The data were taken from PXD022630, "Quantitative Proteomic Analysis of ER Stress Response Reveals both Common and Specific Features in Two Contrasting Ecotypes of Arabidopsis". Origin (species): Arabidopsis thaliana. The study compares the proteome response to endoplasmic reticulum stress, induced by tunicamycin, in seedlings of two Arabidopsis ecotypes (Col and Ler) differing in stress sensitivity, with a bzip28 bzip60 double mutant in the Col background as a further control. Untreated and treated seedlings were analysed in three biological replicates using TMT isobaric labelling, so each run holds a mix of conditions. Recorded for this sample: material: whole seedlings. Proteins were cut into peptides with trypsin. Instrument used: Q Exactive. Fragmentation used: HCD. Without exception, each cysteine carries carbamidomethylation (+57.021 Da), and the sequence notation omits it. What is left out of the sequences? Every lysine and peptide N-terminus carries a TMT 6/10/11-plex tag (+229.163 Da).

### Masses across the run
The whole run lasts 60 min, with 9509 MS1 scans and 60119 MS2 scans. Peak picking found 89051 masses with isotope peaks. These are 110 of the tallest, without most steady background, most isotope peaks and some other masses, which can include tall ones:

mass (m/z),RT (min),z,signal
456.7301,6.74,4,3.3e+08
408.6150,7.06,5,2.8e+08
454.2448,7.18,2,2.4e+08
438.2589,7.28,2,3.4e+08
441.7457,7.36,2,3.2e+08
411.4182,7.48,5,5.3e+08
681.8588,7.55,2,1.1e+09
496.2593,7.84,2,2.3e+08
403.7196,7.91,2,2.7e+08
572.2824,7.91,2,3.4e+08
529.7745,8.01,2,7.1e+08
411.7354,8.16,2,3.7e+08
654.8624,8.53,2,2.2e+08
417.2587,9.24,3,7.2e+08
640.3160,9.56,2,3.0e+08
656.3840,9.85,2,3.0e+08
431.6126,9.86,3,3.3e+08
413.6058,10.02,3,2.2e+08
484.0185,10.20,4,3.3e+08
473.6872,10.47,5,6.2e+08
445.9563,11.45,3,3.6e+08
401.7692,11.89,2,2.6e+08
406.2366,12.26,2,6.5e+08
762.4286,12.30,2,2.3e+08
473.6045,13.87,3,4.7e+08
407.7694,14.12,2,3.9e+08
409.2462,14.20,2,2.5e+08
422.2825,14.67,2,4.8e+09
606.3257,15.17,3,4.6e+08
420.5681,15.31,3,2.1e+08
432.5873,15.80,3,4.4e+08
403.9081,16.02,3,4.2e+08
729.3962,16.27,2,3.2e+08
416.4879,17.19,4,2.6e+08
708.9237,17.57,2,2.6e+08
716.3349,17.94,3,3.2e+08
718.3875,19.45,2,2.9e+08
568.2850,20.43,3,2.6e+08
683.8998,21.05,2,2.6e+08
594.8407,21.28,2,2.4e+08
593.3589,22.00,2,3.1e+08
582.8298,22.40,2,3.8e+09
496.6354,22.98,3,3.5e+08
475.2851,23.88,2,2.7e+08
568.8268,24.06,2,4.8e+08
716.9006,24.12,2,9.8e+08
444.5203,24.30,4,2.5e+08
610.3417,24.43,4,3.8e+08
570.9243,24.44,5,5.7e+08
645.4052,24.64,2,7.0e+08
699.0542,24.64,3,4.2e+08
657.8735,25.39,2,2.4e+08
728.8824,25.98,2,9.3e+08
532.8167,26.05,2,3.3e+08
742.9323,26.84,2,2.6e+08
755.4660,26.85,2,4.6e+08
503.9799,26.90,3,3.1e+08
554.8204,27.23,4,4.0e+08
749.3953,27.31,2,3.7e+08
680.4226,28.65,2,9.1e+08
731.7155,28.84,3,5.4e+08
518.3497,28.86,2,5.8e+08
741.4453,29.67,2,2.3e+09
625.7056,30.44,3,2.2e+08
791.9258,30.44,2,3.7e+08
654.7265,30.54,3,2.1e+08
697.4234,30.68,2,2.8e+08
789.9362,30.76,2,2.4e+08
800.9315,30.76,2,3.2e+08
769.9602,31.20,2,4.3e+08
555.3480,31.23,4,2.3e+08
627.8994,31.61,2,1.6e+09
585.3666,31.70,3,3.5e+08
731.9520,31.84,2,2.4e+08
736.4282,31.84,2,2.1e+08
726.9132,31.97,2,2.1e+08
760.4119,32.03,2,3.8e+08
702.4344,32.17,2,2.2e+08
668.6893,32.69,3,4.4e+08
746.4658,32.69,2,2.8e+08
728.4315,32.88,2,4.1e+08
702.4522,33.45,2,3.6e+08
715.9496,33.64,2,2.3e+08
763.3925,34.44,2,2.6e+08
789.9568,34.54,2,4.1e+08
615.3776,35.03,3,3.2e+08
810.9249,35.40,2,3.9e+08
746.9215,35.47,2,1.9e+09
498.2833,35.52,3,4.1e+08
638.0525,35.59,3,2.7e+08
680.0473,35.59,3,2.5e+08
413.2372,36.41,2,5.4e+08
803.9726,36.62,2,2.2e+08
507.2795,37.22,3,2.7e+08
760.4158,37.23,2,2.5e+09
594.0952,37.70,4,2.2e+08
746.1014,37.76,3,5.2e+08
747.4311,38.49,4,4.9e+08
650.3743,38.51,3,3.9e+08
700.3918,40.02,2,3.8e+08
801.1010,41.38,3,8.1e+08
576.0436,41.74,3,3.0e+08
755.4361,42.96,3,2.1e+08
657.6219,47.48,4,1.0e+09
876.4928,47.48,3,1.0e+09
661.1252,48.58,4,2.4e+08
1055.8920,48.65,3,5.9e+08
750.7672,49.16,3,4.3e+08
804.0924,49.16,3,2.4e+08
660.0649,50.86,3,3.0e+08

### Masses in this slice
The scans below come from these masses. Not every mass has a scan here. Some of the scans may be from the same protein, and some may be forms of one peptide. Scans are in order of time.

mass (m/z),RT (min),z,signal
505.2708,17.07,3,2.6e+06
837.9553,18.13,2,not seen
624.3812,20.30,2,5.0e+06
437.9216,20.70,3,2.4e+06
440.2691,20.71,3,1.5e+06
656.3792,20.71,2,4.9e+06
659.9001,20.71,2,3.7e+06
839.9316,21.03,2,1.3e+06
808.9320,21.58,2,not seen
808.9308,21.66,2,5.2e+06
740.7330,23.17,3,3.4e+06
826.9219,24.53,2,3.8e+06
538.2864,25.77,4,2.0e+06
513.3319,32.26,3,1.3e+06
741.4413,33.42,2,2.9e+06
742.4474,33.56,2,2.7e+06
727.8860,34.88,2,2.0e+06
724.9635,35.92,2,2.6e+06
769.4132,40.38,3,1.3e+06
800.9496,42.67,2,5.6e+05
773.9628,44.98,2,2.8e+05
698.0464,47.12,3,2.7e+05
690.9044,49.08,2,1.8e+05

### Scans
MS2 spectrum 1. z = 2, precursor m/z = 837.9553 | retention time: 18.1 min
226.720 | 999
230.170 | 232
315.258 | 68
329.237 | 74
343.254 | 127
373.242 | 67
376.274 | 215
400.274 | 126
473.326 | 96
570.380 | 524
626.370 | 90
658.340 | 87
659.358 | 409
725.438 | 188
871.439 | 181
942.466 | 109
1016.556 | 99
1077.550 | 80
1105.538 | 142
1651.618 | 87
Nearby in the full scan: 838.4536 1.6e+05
Call: LSNDPDAYPPK
Confidence: very strong
Peak labels:
230.170 whole tag
315.258 a1
343.254 b1
376.274 y1
473.326 y2
570.380 y3
659.358 b4
871.439 b6
942.466 b7
1016.556 y7
1077.550 a8
1105.538 b8

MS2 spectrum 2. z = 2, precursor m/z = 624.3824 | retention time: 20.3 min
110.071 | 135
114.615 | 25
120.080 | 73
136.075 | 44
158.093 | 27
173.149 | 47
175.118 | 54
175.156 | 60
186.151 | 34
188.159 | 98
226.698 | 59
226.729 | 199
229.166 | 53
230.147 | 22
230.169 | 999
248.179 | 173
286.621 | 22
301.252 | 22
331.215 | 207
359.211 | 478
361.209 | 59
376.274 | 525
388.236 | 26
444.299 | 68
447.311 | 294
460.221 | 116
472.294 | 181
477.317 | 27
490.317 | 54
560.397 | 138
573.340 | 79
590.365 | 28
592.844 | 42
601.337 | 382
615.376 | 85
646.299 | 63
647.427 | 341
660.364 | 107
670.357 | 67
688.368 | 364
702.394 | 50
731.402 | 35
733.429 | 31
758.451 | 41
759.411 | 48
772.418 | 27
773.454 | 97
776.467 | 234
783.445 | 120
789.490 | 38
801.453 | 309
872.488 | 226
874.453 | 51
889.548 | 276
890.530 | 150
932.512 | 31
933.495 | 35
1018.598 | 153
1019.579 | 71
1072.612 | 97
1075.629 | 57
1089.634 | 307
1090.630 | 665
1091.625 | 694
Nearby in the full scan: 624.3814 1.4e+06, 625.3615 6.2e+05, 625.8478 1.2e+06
Call: ELESLAK
Confidence: strong
Peak labels:
230.169 whole tag
331.215 a1
359.211 b1
376.274 y1
444.299 a2
447.311 y2
472.294 b2
560.397 y3
573.340 a3
601.337 b3
615.376 precursor-18^2
647.427 y4
660.364 a4
670.357 b4-18
688.368 b4
758.451 y5-18
773.454 a5
776.467 y5
783.445 b5-18
801.453 b5
872.488 b6
889.548 y6

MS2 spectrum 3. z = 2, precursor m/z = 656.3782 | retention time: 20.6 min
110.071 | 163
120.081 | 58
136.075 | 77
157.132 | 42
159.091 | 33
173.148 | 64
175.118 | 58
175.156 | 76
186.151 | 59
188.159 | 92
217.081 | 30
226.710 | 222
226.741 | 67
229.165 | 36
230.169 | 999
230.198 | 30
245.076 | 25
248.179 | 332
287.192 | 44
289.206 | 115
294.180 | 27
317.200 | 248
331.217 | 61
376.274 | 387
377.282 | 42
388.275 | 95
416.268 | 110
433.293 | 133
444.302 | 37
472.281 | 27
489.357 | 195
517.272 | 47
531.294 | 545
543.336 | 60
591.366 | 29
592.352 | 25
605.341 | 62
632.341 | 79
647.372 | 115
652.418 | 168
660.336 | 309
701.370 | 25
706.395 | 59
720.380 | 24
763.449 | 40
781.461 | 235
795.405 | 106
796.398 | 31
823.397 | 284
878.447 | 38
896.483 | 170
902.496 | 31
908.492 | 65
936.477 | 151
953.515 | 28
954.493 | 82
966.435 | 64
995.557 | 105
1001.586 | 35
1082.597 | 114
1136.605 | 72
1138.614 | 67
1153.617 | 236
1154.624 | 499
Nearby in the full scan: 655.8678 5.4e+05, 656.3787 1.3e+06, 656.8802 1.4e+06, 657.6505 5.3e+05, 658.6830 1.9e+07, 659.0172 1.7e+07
Call: SVDEYLK
Confidence: very strong
Peak labels:
136.075 Imm-Y
217.081 internal-DE-28
230.169 whole tag
245.076 internal-DE
289.206 a1
317.200 b1
376.274 y1
377.282 y1 isotope
388.275 a2
416.268 b2
489.357 y2
531.294 b3
632.341 a4
647.372 precursor-18^2
652.418 y3
660.336 b4
763.449 y4-18
781.461 y4
795.405 a5
796.398 a5 isotope
823.397 b5
896.483 y5
908.492 a6
936.477 b6
995.557 y6

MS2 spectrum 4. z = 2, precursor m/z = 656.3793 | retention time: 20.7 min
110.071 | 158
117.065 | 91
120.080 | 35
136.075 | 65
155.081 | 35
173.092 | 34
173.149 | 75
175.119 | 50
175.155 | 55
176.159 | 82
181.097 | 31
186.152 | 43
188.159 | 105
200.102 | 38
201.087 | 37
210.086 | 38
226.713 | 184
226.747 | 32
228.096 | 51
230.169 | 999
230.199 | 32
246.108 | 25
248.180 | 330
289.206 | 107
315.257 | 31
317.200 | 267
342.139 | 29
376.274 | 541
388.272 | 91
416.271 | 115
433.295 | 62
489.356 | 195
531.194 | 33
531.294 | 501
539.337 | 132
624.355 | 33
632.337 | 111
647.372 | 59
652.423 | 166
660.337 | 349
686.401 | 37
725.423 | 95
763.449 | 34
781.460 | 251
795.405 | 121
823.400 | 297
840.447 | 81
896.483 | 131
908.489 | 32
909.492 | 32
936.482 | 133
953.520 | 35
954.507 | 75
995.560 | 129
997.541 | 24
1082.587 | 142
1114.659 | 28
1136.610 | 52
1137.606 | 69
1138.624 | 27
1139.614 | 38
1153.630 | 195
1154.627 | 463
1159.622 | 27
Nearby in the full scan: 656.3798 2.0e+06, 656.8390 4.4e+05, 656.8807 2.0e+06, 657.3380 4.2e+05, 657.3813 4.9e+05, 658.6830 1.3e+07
Same precursor as scan 3 and at about the same time. Recurring here: scan 3's b5, b6, y1, y2, y3, y4, y5 and y6.
Call: SVDEYLK
Confidence: very strong
Peak labels:
136.075 Imm-Y
230.169 whole tag
289.206 a1
317.200 b1
376.274 y1
388.272 a2
416.271 b2
489.356 y2
531.294 b3
632.337 a4
647.372 precursor-18^2
652.423 y3
660.337 b4
763.449 y4-18
781.460 y4
795.405 a5
823.400 b5
896.483 y5
908.489 a6
909.492 a6 isotope
936.482 b6
995.560 y6

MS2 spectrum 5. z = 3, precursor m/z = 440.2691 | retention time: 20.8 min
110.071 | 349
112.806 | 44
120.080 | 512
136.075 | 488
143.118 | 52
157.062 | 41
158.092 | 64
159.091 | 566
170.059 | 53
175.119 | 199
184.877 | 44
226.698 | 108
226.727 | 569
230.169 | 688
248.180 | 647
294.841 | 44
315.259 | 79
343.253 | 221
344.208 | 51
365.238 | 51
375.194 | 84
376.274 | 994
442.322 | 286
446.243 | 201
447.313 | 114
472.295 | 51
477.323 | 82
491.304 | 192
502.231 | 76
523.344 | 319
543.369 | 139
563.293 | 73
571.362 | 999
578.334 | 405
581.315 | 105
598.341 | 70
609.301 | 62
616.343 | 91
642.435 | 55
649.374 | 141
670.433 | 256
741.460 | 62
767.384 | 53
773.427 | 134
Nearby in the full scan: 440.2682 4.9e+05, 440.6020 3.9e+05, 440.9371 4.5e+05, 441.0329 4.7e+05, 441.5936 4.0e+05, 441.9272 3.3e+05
Call: LVEVASDK
Confidence: very strong
Peak labels:
230.169 whole tag
315.259 a1
343.253 b1
376.274 y1
442.322 b2
491.304 y2
543.369 a3
571.362 b3
578.334 y3
642.435 a4
649.374 y4
670.433 b4
741.460 b5

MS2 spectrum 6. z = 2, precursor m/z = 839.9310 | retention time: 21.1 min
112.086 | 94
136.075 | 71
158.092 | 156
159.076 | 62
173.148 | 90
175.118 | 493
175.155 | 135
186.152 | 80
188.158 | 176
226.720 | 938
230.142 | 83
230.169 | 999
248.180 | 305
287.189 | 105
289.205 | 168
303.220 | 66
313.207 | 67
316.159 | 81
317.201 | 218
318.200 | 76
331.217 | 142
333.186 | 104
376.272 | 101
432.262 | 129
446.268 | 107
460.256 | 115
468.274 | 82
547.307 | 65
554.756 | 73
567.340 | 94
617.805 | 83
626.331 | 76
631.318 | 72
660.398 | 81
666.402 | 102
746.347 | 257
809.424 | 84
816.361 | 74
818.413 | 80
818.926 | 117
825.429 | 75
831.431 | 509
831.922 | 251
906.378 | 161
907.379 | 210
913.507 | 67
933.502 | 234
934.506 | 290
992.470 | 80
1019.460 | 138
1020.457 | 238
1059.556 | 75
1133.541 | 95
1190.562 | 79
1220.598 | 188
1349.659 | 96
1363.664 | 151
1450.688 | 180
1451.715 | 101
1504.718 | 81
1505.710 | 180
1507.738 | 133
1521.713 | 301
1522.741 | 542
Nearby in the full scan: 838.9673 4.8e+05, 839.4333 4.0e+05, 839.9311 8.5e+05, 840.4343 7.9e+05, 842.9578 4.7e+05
Call: TEGNDCLITISAR
Confidence: very strong
Peak labels:
112.086 Imm-R-17
158.092 y1-17
175.118 y1
230.169 whole tag
303.220 a1
316.159 y3-17
331.217 b1
333.186 y3
432.262 a2
446.268 y4
460.256 b2
547.307 y5
631.318 b4
660.398 y6
746.347 b5
906.378 b6
933.502 y8
1019.460 b7
1504.718 b12

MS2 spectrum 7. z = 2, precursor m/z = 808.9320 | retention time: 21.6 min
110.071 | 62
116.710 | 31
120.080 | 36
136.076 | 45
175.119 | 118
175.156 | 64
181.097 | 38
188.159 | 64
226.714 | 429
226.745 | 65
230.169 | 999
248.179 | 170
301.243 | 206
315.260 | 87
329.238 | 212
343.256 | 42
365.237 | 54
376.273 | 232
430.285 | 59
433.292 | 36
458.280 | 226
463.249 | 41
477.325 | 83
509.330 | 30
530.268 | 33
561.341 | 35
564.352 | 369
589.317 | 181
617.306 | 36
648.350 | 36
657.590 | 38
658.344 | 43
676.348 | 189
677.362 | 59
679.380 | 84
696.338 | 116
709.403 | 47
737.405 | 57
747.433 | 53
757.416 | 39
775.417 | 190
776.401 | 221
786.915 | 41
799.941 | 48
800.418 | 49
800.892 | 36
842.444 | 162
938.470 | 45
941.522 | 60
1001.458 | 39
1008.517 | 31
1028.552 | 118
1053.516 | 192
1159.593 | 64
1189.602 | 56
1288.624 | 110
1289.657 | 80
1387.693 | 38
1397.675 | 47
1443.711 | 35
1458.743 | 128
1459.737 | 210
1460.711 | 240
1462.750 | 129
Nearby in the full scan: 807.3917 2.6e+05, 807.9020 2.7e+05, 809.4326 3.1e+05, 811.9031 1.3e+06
Call: VEMSVYDSTK
Confidence: very strong
Peak labels:
136.076 Imm-Y
230.169 whole tag
301.243 a1
329.238 b1
376.273 y1
430.285 a2
458.280 b2
477.325 y2
564.352 y3
589.317 b3
648.350 a4
658.344 b4-18
676.348 b4
677.362 b4 isotope
679.380 y4
747.433 a5
757.416 b5-18
775.417 b5
799.941 precursor-18^2
800.418 precursor-17^2
842.444 y5
938.470 b6
941.522 y6
1028.552 y7
1053.516 b7
1159.593 y8
1288.624 y9

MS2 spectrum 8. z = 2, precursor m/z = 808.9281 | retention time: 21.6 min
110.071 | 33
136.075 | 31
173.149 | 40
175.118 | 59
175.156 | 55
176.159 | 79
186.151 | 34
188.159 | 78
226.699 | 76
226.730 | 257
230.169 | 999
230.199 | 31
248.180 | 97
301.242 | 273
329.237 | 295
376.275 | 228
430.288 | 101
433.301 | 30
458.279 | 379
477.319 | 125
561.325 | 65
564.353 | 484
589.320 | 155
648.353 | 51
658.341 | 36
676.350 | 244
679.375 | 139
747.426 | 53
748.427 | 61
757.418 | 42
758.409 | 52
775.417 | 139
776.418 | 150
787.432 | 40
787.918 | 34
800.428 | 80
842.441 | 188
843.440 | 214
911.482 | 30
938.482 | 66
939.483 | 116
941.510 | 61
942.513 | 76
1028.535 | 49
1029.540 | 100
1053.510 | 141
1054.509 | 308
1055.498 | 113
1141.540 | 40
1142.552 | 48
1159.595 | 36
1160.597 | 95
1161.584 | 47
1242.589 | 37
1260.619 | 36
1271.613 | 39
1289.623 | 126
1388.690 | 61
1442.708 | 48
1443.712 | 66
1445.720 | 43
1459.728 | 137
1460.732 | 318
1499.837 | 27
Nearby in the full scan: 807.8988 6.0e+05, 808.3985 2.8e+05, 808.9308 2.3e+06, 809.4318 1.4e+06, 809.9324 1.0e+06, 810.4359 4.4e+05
Same precursor as scan 7 and at about the same time. The peaks in common include scan 7's b7, y1, y2, y3, y4, y5, y6 and y7.
Call: VEMSVYDSTK
Confidence: very strong
Peak labels:
136.075 Imm-Y
230.169 whole tag
301.242 a1
329.237 b1
376.275 y1
430.288 a2
458.279 b2
477.319 y2
561.325 a3
564.353 y3
589.320 b3
648.353 a4
658.341 b4-18
676.350 b4
679.375 y4
747.426 a5
775.417 b5
842.441 y5
938.482 b6
941.510 y6
1028.535 y7
1053.510 b7
1142.552 y8-17

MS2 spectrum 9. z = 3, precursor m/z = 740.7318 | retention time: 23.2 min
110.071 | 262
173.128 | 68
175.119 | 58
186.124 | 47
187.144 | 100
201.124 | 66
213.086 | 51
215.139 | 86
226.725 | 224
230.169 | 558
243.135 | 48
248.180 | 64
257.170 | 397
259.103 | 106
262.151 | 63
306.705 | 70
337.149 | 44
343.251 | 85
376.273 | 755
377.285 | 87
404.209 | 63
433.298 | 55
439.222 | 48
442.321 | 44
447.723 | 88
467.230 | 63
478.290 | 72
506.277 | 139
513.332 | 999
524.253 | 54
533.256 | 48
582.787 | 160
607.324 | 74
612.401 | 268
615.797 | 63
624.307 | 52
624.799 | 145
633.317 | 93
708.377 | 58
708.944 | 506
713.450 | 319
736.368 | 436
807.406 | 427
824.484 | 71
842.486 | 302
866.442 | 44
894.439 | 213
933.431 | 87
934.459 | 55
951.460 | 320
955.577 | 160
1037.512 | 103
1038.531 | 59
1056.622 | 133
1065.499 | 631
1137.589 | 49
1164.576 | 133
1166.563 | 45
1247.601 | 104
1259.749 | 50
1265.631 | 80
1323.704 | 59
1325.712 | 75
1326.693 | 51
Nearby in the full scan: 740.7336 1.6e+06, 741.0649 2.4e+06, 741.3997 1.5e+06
Call: FETEASGNVTLETVHK
Confidence: very strong
Peak labels:
110.071 Imm-H
173.128 internal-VT-28
187.144 internal-TL-28
201.124 internal-VT
215.139 internal-TL
230.169 whole tag
243.135 internal-LE
257.170 y2^2
259.103 internal-SGN
306.705 y3^2
376.273 y1
467.230 internal-ETVH
478.290 y6^2
506.277 b2
513.332 y2
607.324 b3
612.401 y3
708.377 a4
713.450 y4
736.368 b4
807.406 b5
824.484 y5-18
842.486 y5
866.442 a6
894.439 b6
951.460 b7
955.577 y6
1037.512 a8
1038.531 a8 isotope
1056.622 y7
1065.499 b8
1164.576 b9
1247.601 b10-18
1265.631 b10

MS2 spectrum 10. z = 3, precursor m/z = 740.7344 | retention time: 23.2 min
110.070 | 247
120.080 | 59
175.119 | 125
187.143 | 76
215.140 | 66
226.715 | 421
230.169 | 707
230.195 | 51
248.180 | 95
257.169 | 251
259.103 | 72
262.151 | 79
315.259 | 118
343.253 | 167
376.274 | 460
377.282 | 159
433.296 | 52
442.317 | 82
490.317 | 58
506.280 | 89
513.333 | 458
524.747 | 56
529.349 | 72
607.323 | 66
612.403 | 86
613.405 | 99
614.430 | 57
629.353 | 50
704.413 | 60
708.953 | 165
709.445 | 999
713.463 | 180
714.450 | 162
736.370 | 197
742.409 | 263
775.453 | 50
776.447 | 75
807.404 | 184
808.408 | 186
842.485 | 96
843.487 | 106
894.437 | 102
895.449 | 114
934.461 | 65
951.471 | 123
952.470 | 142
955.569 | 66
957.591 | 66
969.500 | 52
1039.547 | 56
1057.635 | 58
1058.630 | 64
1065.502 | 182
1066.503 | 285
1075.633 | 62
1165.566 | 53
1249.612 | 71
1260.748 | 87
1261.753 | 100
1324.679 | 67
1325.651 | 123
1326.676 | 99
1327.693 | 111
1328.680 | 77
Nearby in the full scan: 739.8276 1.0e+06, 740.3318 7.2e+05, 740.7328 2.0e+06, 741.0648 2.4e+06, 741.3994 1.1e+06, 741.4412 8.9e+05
The same precursor as scan 9 and at about the same time. Shared peaks include scan 9's b7, b8, y1, y2, y2^2, y3, y5 and y6.
Call: FETEASGNVTLETVHK
Confidence: very strong
Peak labels:
110.070 Imm-H
120.080 Imm-F
230.169 whole tag
257.169 y2^2
259.103 internal-SGN
376.274 y1
377.282 y1 isotope
506.280 b2
513.333 y2
607.323 b3
612.403 y3
736.370 b4
807.404 b5
808.408 b5 isotope
842.485 y5
894.437 b6
895.449 b6 isotope
951.471 b7
952.470 b7 isotope
955.569 y6
1065.502 b8

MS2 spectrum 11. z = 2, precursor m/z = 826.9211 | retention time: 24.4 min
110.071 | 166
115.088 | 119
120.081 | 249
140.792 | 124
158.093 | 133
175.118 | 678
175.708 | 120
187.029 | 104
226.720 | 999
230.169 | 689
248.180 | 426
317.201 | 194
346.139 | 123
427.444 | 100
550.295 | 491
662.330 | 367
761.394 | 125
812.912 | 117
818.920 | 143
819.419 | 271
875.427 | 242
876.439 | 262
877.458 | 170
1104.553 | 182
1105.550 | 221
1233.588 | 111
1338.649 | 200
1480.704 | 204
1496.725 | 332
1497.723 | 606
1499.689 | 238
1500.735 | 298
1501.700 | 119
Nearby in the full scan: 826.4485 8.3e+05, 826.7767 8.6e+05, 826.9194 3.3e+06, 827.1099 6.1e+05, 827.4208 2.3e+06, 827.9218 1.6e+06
Call: SGSSNVNIDEFVR
Confidence: very strong
Peak labels:
120.081 Imm-F
158.093 y1-17
175.118 y1
230.169 whole tag
317.201 b1
346.139 internal-GSSN
550.295 y4
662.330 b5
761.394 b6
875.427 b7
876.439 b7 isotope
877.458 b7 2nd isotope
1105.550 y9

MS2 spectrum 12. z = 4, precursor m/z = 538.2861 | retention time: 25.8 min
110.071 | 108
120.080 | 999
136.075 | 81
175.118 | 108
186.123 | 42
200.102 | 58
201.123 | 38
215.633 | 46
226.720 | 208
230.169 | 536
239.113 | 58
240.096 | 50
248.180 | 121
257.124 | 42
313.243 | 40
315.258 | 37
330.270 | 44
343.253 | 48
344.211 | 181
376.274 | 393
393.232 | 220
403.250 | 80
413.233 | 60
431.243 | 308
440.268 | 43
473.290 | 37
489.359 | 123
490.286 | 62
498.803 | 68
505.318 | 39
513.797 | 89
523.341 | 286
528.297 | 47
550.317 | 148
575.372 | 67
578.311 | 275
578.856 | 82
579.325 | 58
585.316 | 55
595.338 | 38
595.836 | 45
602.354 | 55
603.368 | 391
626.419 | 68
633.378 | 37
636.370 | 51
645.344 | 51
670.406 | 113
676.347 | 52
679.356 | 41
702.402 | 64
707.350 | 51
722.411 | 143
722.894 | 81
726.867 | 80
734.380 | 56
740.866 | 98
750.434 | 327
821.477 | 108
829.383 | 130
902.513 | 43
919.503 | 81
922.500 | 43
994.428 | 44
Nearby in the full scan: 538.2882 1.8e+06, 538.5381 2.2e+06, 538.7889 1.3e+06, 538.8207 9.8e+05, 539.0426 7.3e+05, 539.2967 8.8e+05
Call: GGSFEGDDKEFFK
Confidence: very strong
Peak labels:
120.080 Imm-F
230.169 whole tag
344.211 b2
376.274 y1
403.250 a3
413.233 b3-18
431.243 b3
473.290 internal-DK
523.341 y2
550.317 a4
578.311 b4
578.856 y5^2
636.370 y6^2
645.344 internal-GDDK
670.406 y3
676.347 b9^2
679.356 a5
707.350 b5
740.866 b10^2
994.428 b8

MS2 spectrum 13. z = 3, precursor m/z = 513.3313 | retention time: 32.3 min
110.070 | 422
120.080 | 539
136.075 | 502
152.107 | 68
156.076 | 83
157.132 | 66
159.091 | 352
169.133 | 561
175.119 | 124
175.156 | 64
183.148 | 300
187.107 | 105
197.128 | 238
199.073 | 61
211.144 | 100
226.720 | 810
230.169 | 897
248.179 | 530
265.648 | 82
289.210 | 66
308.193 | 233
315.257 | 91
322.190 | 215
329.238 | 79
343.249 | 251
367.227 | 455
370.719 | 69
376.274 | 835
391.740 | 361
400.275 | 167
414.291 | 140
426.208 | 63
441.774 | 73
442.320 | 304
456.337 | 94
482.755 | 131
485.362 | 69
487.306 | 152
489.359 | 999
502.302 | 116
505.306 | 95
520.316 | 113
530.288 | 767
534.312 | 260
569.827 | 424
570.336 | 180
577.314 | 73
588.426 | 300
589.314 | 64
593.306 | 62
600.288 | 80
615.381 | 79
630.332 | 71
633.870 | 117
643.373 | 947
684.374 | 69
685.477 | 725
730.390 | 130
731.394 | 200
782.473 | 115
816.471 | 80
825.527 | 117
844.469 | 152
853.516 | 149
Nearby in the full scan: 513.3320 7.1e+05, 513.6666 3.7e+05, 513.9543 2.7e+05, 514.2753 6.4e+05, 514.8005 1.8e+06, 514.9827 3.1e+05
Call: HYLPLPVIK
Confidence: very strong
Peak labels:
110.070 Imm-H
136.075 Imm-Y
169.133 internal-PV-28
183.148 internal-LP-28
197.128 internal-PV
211.144 internal-LP
230.169 whole tag
265.648 b2^2
308.193 internal-PLP
322.190 b3^2
367.227 b1
370.719 b4^2
376.274 y1
489.359 y2
530.288 b2
588.426 y3
615.381 a3
643.373 b3
685.477 y4
853.516 b5

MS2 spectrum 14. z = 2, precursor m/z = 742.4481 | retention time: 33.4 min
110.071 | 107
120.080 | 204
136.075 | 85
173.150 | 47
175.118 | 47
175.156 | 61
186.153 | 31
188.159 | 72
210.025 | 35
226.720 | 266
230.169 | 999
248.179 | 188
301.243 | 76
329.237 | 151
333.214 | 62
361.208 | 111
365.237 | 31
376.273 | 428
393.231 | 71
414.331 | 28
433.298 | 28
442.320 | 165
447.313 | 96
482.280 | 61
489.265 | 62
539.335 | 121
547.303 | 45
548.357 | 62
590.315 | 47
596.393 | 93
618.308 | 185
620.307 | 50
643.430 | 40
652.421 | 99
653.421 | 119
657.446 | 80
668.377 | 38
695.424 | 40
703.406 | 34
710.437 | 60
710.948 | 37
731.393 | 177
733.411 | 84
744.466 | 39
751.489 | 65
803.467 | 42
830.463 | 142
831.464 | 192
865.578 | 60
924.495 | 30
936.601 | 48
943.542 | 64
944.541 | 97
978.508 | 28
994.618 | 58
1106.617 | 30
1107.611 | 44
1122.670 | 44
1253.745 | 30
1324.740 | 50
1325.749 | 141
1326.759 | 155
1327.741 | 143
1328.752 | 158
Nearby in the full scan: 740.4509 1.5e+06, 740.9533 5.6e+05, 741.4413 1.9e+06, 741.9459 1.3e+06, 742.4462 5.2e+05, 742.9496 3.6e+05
Call: MQELVLYK isolated at M+2
Confidence: strong
Peak labels:
136.075 Imm-Y
230.169 whole tag
333.214 a1
361.208 b1
376.273 y1
489.265 b2
539.335 y2
590.315 a3
618.308 b3
652.421 y3
653.421 y3 isotope
703.406 a4
731.393 b4
751.489 y4
830.463 b5
831.464 b5 isotope
943.542 b6
944.541 b6 isotope
1106.617 b7
1107.611 b7 isotope

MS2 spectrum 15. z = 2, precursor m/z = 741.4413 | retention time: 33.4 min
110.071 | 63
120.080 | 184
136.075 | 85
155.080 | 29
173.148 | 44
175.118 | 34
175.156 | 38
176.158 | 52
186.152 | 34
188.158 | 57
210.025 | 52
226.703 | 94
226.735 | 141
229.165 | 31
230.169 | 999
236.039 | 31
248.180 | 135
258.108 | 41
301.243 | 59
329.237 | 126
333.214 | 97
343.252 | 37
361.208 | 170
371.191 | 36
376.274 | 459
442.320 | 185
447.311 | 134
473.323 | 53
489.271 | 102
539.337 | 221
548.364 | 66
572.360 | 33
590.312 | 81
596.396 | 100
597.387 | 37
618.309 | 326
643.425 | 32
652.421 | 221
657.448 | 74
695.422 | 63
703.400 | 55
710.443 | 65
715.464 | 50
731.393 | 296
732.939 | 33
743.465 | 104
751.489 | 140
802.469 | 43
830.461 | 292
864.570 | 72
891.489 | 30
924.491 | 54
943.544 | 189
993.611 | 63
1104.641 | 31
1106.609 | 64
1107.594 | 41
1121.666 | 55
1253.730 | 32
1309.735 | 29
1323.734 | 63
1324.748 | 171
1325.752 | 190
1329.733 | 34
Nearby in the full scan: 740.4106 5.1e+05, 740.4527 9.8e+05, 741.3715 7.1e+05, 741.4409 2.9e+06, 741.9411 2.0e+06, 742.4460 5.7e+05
Call: MQELVLYK
Confidence: very strong
Peak labels:
136.075 Imm-Y
230.169 whole tag
258.108 internal-QE
333.214 a1
361.208 b1
371.191 internal-QEL
376.274 y1
489.271 b2
539.337 y2
590.312 a3
618.309 b3
652.421 y3
703.400 a4
731.393 b4
751.489 y4
802.469 a5
830.461 b5
864.570 y5
943.544 b6
993.611 y6
1104.641 y7-17
1106.609 b7
1107.594 b7 isotope
1121.666 y7

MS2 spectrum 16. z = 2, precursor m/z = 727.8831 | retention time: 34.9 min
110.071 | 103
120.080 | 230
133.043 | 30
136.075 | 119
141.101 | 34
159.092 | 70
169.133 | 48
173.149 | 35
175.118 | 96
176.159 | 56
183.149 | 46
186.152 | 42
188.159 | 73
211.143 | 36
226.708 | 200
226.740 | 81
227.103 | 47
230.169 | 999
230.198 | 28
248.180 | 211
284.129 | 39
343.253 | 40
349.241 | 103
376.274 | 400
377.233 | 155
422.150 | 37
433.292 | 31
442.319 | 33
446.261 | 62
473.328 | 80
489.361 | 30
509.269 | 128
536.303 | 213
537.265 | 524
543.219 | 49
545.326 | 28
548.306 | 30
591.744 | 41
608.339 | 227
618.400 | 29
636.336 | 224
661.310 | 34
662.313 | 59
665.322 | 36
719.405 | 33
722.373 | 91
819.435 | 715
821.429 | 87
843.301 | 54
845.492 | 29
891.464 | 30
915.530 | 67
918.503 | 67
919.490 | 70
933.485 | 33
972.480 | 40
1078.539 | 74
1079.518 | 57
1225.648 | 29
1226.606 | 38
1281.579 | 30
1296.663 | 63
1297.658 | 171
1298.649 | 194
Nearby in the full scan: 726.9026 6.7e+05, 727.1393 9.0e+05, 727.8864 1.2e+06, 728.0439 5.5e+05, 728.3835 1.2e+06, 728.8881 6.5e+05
Call: FCVPWCK
Confidence: very strong
Peak labels:
120.080 Imm-F
133.043 Imm-C(cam)
159.092 Imm-W
230.169 whole tag
349.241 a1
376.274 y1
377.233 b1
509.269 a2
536.303 y2
537.265 b2
608.339 a3
636.336 b3
722.373 y3
819.435 y4
918.503 y5
1078.539 y6

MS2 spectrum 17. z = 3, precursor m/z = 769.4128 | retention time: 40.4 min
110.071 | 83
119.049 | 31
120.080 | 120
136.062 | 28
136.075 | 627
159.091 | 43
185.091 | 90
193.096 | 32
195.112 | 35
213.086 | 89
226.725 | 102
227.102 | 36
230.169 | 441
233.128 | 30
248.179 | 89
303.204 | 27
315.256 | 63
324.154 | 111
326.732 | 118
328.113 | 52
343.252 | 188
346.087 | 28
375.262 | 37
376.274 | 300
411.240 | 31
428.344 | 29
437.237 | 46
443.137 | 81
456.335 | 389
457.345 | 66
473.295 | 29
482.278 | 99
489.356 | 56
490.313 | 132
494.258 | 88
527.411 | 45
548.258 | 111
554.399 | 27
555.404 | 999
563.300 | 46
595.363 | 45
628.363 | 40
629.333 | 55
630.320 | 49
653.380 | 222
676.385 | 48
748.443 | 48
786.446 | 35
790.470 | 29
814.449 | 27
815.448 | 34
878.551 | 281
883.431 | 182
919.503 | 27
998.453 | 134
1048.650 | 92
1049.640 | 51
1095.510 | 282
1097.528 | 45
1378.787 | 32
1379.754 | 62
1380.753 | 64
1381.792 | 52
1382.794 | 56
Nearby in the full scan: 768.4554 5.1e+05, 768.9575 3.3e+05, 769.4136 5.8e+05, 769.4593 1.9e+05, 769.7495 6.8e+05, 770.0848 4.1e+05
Call: IIVPPELGYPDN[Deamidated]DYNK
Confidence: strong
Peak labels:
136.075 Imm-Y
185.091 internal-PD-28
195.112 internal-PP
213.086 internal-PD
227.102 internal-PE
230.169 whole tag
315.256 a1
324.154 internal-PPE
328.113 internal-PDN[Deamidated]
343.252 b1
346.087 internal-DN[Deamidated]D
376.274 y1
428.344 a2
437.237 internal-PPEL
443.137 internal-PDN[Deamidated]D
456.335 b2
457.345 b2 isotope
490.313 y2
494.258 internal-PPELG
527.411 a3
548.258 y7^2
555.404 b3
653.380 y3
878.551 b6
883.431 y5
998.453 y6
1048.650 b8
1049.640 b8 isotope
1095.510 y7

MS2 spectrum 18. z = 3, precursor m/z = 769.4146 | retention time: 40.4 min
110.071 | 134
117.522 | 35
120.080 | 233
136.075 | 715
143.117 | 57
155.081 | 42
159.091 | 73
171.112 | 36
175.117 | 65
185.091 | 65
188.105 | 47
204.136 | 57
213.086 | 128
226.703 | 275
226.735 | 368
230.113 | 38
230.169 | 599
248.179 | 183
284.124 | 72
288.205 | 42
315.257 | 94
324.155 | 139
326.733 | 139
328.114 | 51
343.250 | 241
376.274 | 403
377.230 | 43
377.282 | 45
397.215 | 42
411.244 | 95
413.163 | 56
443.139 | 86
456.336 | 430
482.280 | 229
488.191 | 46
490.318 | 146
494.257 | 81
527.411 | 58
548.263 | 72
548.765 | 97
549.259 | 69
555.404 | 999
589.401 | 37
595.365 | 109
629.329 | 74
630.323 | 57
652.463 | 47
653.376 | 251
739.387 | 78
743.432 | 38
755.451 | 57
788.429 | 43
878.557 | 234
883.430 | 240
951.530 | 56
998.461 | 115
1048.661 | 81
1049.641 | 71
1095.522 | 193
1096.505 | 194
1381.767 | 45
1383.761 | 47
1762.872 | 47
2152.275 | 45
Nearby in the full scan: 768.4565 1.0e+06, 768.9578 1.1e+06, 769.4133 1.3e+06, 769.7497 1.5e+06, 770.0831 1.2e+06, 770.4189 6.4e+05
Same precursor as scan 17 and at about the same time. Recurring here: scan 17's b8, y1, y2, y3, y5, y6, y7 and y7^2.
Call: IIVPPELGYPDN[Deamidated]DYNK
Confidence: strong
Peak labels:
136.075 Imm-Y
143.117 internal-LG-28
171.112 internal-LG
185.091 internal-PD-28
213.086 internal-PD
230.169 whole tag
315.257 a1
324.155 internal-PPE
328.114 internal-PDN[Deamidated]
343.250 b1
376.274 y1
377.282 y1 isotope
443.139 internal-PDN[Deamidated]D
456.336 b2
490.318 y2
494.257 internal-PPELG
527.411 a3
548.263 y7^2
548.765 y7^2 isotope
549.259 y7^2 2nd isotope
555.404 b3
652.463 b4
653.376 y3
878.557 b6
883.430 y5
998.461 y6
1048.661 b8
1095.522 y7

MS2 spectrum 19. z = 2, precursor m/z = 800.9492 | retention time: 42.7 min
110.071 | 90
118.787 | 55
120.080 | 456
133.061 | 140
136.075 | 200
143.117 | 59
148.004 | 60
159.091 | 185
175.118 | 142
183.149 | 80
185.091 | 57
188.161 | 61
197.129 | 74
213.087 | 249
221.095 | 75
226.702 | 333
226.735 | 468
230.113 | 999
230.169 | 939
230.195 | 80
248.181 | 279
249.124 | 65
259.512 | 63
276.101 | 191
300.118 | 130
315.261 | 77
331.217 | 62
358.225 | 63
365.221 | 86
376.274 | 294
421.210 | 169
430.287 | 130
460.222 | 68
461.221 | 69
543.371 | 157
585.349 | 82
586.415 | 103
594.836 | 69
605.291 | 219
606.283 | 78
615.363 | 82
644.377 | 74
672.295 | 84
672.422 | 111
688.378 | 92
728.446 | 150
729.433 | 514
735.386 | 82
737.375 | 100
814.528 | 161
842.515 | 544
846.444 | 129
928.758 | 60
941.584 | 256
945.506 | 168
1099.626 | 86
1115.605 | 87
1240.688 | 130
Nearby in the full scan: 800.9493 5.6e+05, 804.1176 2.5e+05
Call: TVIEGLVTESLPN
Confidence: very strong
Peak labels:
133.061 y1
213.087 y2-17
230.113 y2
230.169 whole tag
331.217 b1
430.287 b2
543.371 b3
729.433 b5
814.528 a6
842.515 b6
941.584 b7
1240.688 b10-18

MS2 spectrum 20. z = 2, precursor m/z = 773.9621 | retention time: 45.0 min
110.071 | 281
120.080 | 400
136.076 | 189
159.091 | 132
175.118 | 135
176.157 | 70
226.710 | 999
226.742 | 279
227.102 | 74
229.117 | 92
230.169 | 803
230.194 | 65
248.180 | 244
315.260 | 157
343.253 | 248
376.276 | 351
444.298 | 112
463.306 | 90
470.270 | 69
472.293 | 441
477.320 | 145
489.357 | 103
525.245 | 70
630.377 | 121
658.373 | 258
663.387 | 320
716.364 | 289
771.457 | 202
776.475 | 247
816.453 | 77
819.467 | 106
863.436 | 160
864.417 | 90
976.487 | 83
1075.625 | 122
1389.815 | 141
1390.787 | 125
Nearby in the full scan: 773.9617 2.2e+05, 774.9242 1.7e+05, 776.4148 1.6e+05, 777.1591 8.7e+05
Call: LEWLLGETK
Confidence: very strong
Peak labels:
159.091 Imm-W
230.169 whole tag
315.260 a1
343.253 b1
376.276 y1
444.298 a2
470.270 internal-WLLG
472.293 b2
477.320 y2
630.377 a3
658.373 b3
663.387 y4
771.457 b4
776.475 y5
1075.625 y7

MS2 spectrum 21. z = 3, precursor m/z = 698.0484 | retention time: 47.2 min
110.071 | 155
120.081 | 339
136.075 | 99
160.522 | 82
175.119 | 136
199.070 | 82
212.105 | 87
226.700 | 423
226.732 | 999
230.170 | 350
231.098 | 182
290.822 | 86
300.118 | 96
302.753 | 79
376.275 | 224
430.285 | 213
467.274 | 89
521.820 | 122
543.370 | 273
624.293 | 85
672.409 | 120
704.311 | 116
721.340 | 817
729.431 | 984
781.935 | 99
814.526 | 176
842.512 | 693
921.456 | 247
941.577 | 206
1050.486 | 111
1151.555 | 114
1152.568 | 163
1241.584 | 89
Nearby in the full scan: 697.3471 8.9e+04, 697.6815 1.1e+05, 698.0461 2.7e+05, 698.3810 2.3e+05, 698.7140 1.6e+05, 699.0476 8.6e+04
Relative to scan 19, the neutral mass is about 491.24 Da heavier. Shared peaks include that scan's b2, b3, b5, b6 and b7. Moved by the same mass: that scan's y1 to 624.293 (y5 here), y2 to 721.340 (y6 here).
Call: TVIEGLVTESLPNGMFR
Confidence: very strong
Peak labels:
120.081 Imm-F
175.119 y1
212.105 internal-PN
230.170 whole tag
231.098 internal-TE
430.285 b2
543.370 b3
624.293 y5
672.409 b4
704.311 y6-17
721.340 y6
729.431 b5
814.526 a6
842.512 b6
921.456 y8
941.577 b7
1050.486 y9
1151.555 y10

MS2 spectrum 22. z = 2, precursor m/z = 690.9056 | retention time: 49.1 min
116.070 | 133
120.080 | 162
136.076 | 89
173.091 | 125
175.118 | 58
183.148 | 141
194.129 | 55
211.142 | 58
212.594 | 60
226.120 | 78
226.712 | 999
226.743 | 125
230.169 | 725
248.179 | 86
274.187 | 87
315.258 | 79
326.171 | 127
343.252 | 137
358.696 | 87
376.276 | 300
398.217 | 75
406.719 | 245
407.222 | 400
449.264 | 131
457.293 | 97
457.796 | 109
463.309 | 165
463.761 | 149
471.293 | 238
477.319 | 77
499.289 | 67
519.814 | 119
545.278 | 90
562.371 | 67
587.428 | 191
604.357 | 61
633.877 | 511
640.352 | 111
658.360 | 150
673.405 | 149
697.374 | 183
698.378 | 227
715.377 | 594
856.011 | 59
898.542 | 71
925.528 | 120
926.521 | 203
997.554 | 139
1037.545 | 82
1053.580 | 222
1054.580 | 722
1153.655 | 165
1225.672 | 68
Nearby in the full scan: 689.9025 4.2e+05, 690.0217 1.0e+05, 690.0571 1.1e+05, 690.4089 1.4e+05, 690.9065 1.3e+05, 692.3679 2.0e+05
Call: no reliable match

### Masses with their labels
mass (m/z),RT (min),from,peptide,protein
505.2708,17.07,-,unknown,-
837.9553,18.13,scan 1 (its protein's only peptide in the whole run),LSNDPDAYPPK,ERD3 (rests on one peptide)
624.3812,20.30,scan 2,ELESLAK,Calcium-binding EF hand family protein (A0A654ECX6)
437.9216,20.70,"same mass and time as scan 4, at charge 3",SVDEYLK,QPT
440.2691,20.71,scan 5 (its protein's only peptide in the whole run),LVEVASDK,EGY1 (A0A178U9J2) (rests on one peptide)
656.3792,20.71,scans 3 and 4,SVDEYLK,QPT
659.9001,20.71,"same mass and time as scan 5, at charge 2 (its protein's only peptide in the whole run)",LVEVASDK,EGY1 (A0A178U9J2) (rests on one peptide)
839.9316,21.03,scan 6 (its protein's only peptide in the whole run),TEGNDCLITISAR,Uncharacterized protein F8M21_160 (Q9LXF5) (rests on one peptide)
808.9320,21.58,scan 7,VEMSVYDSTK,At4g11175
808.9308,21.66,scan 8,VEMSVYDSTK,At4g11175
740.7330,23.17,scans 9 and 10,FETEASGNVTLETVHK,QPT
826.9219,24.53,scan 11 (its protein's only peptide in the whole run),SGSSNVNIDEFVR,UGT87A2 (rests on one peptide)
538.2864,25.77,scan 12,GGSFEGDDKEFFK,FKBP19
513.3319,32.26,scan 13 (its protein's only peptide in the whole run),HYLPLPVIK,HEXO3 (rests on one peptide)
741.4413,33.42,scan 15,MQELVLYK,Calcium-binding EF hand family protein (A0A654ECX6)
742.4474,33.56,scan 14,MQELVLYK isolated at M+2,Calcium-binding EF hand family protein (A0A654ECX6)
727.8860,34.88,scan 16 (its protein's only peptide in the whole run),FCVPWCK,PDIL5-1 (rests on one peptide)
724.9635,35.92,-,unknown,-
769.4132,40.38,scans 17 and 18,IIVPPELGYPDN[Deamidated]DYNK,FKBP19
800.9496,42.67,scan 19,TVIEGLVTESLPN,At4g11175
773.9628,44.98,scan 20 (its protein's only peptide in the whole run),LEWLLGETK,ASHR1 (rests on one peptide)
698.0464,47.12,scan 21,TVIEGLVTESLPNGMFR,At4g11175
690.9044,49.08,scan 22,unknown,-

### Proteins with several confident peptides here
- Scans 2, 14 and 15: 2 peptides of Calcium-binding EF hand family protein (AN1_LOCUS2300, A0A654ECX6). These scans cover residues 659-666 and 686-692 of its 1248 residues.
- Scans 3, 4, 9 and 10: 2 peptides of Nicotinate-nucleotide pyrophosphorylase [carboxylating], chloroplastic (QPT, Q9ZU32). These scans cover residues 220-226 and 291-306 of its 348 residues.
- Scans 7, 8, 19 and 21: 3 peptides of Translation initiation factor IF-1, chloroplastic (At4g11175, O82499). These scans cover residues 73-89 and 121-130 of its 141 residues.
- Scans 12, 17 and 18: 2 peptides of Peptidyl-prolyl cis-trans isomerase FKBP19, chloroplastic (FKBP19, Q9LYR5). These scans cover residues 162-174 and 201-216 of its 256 residues.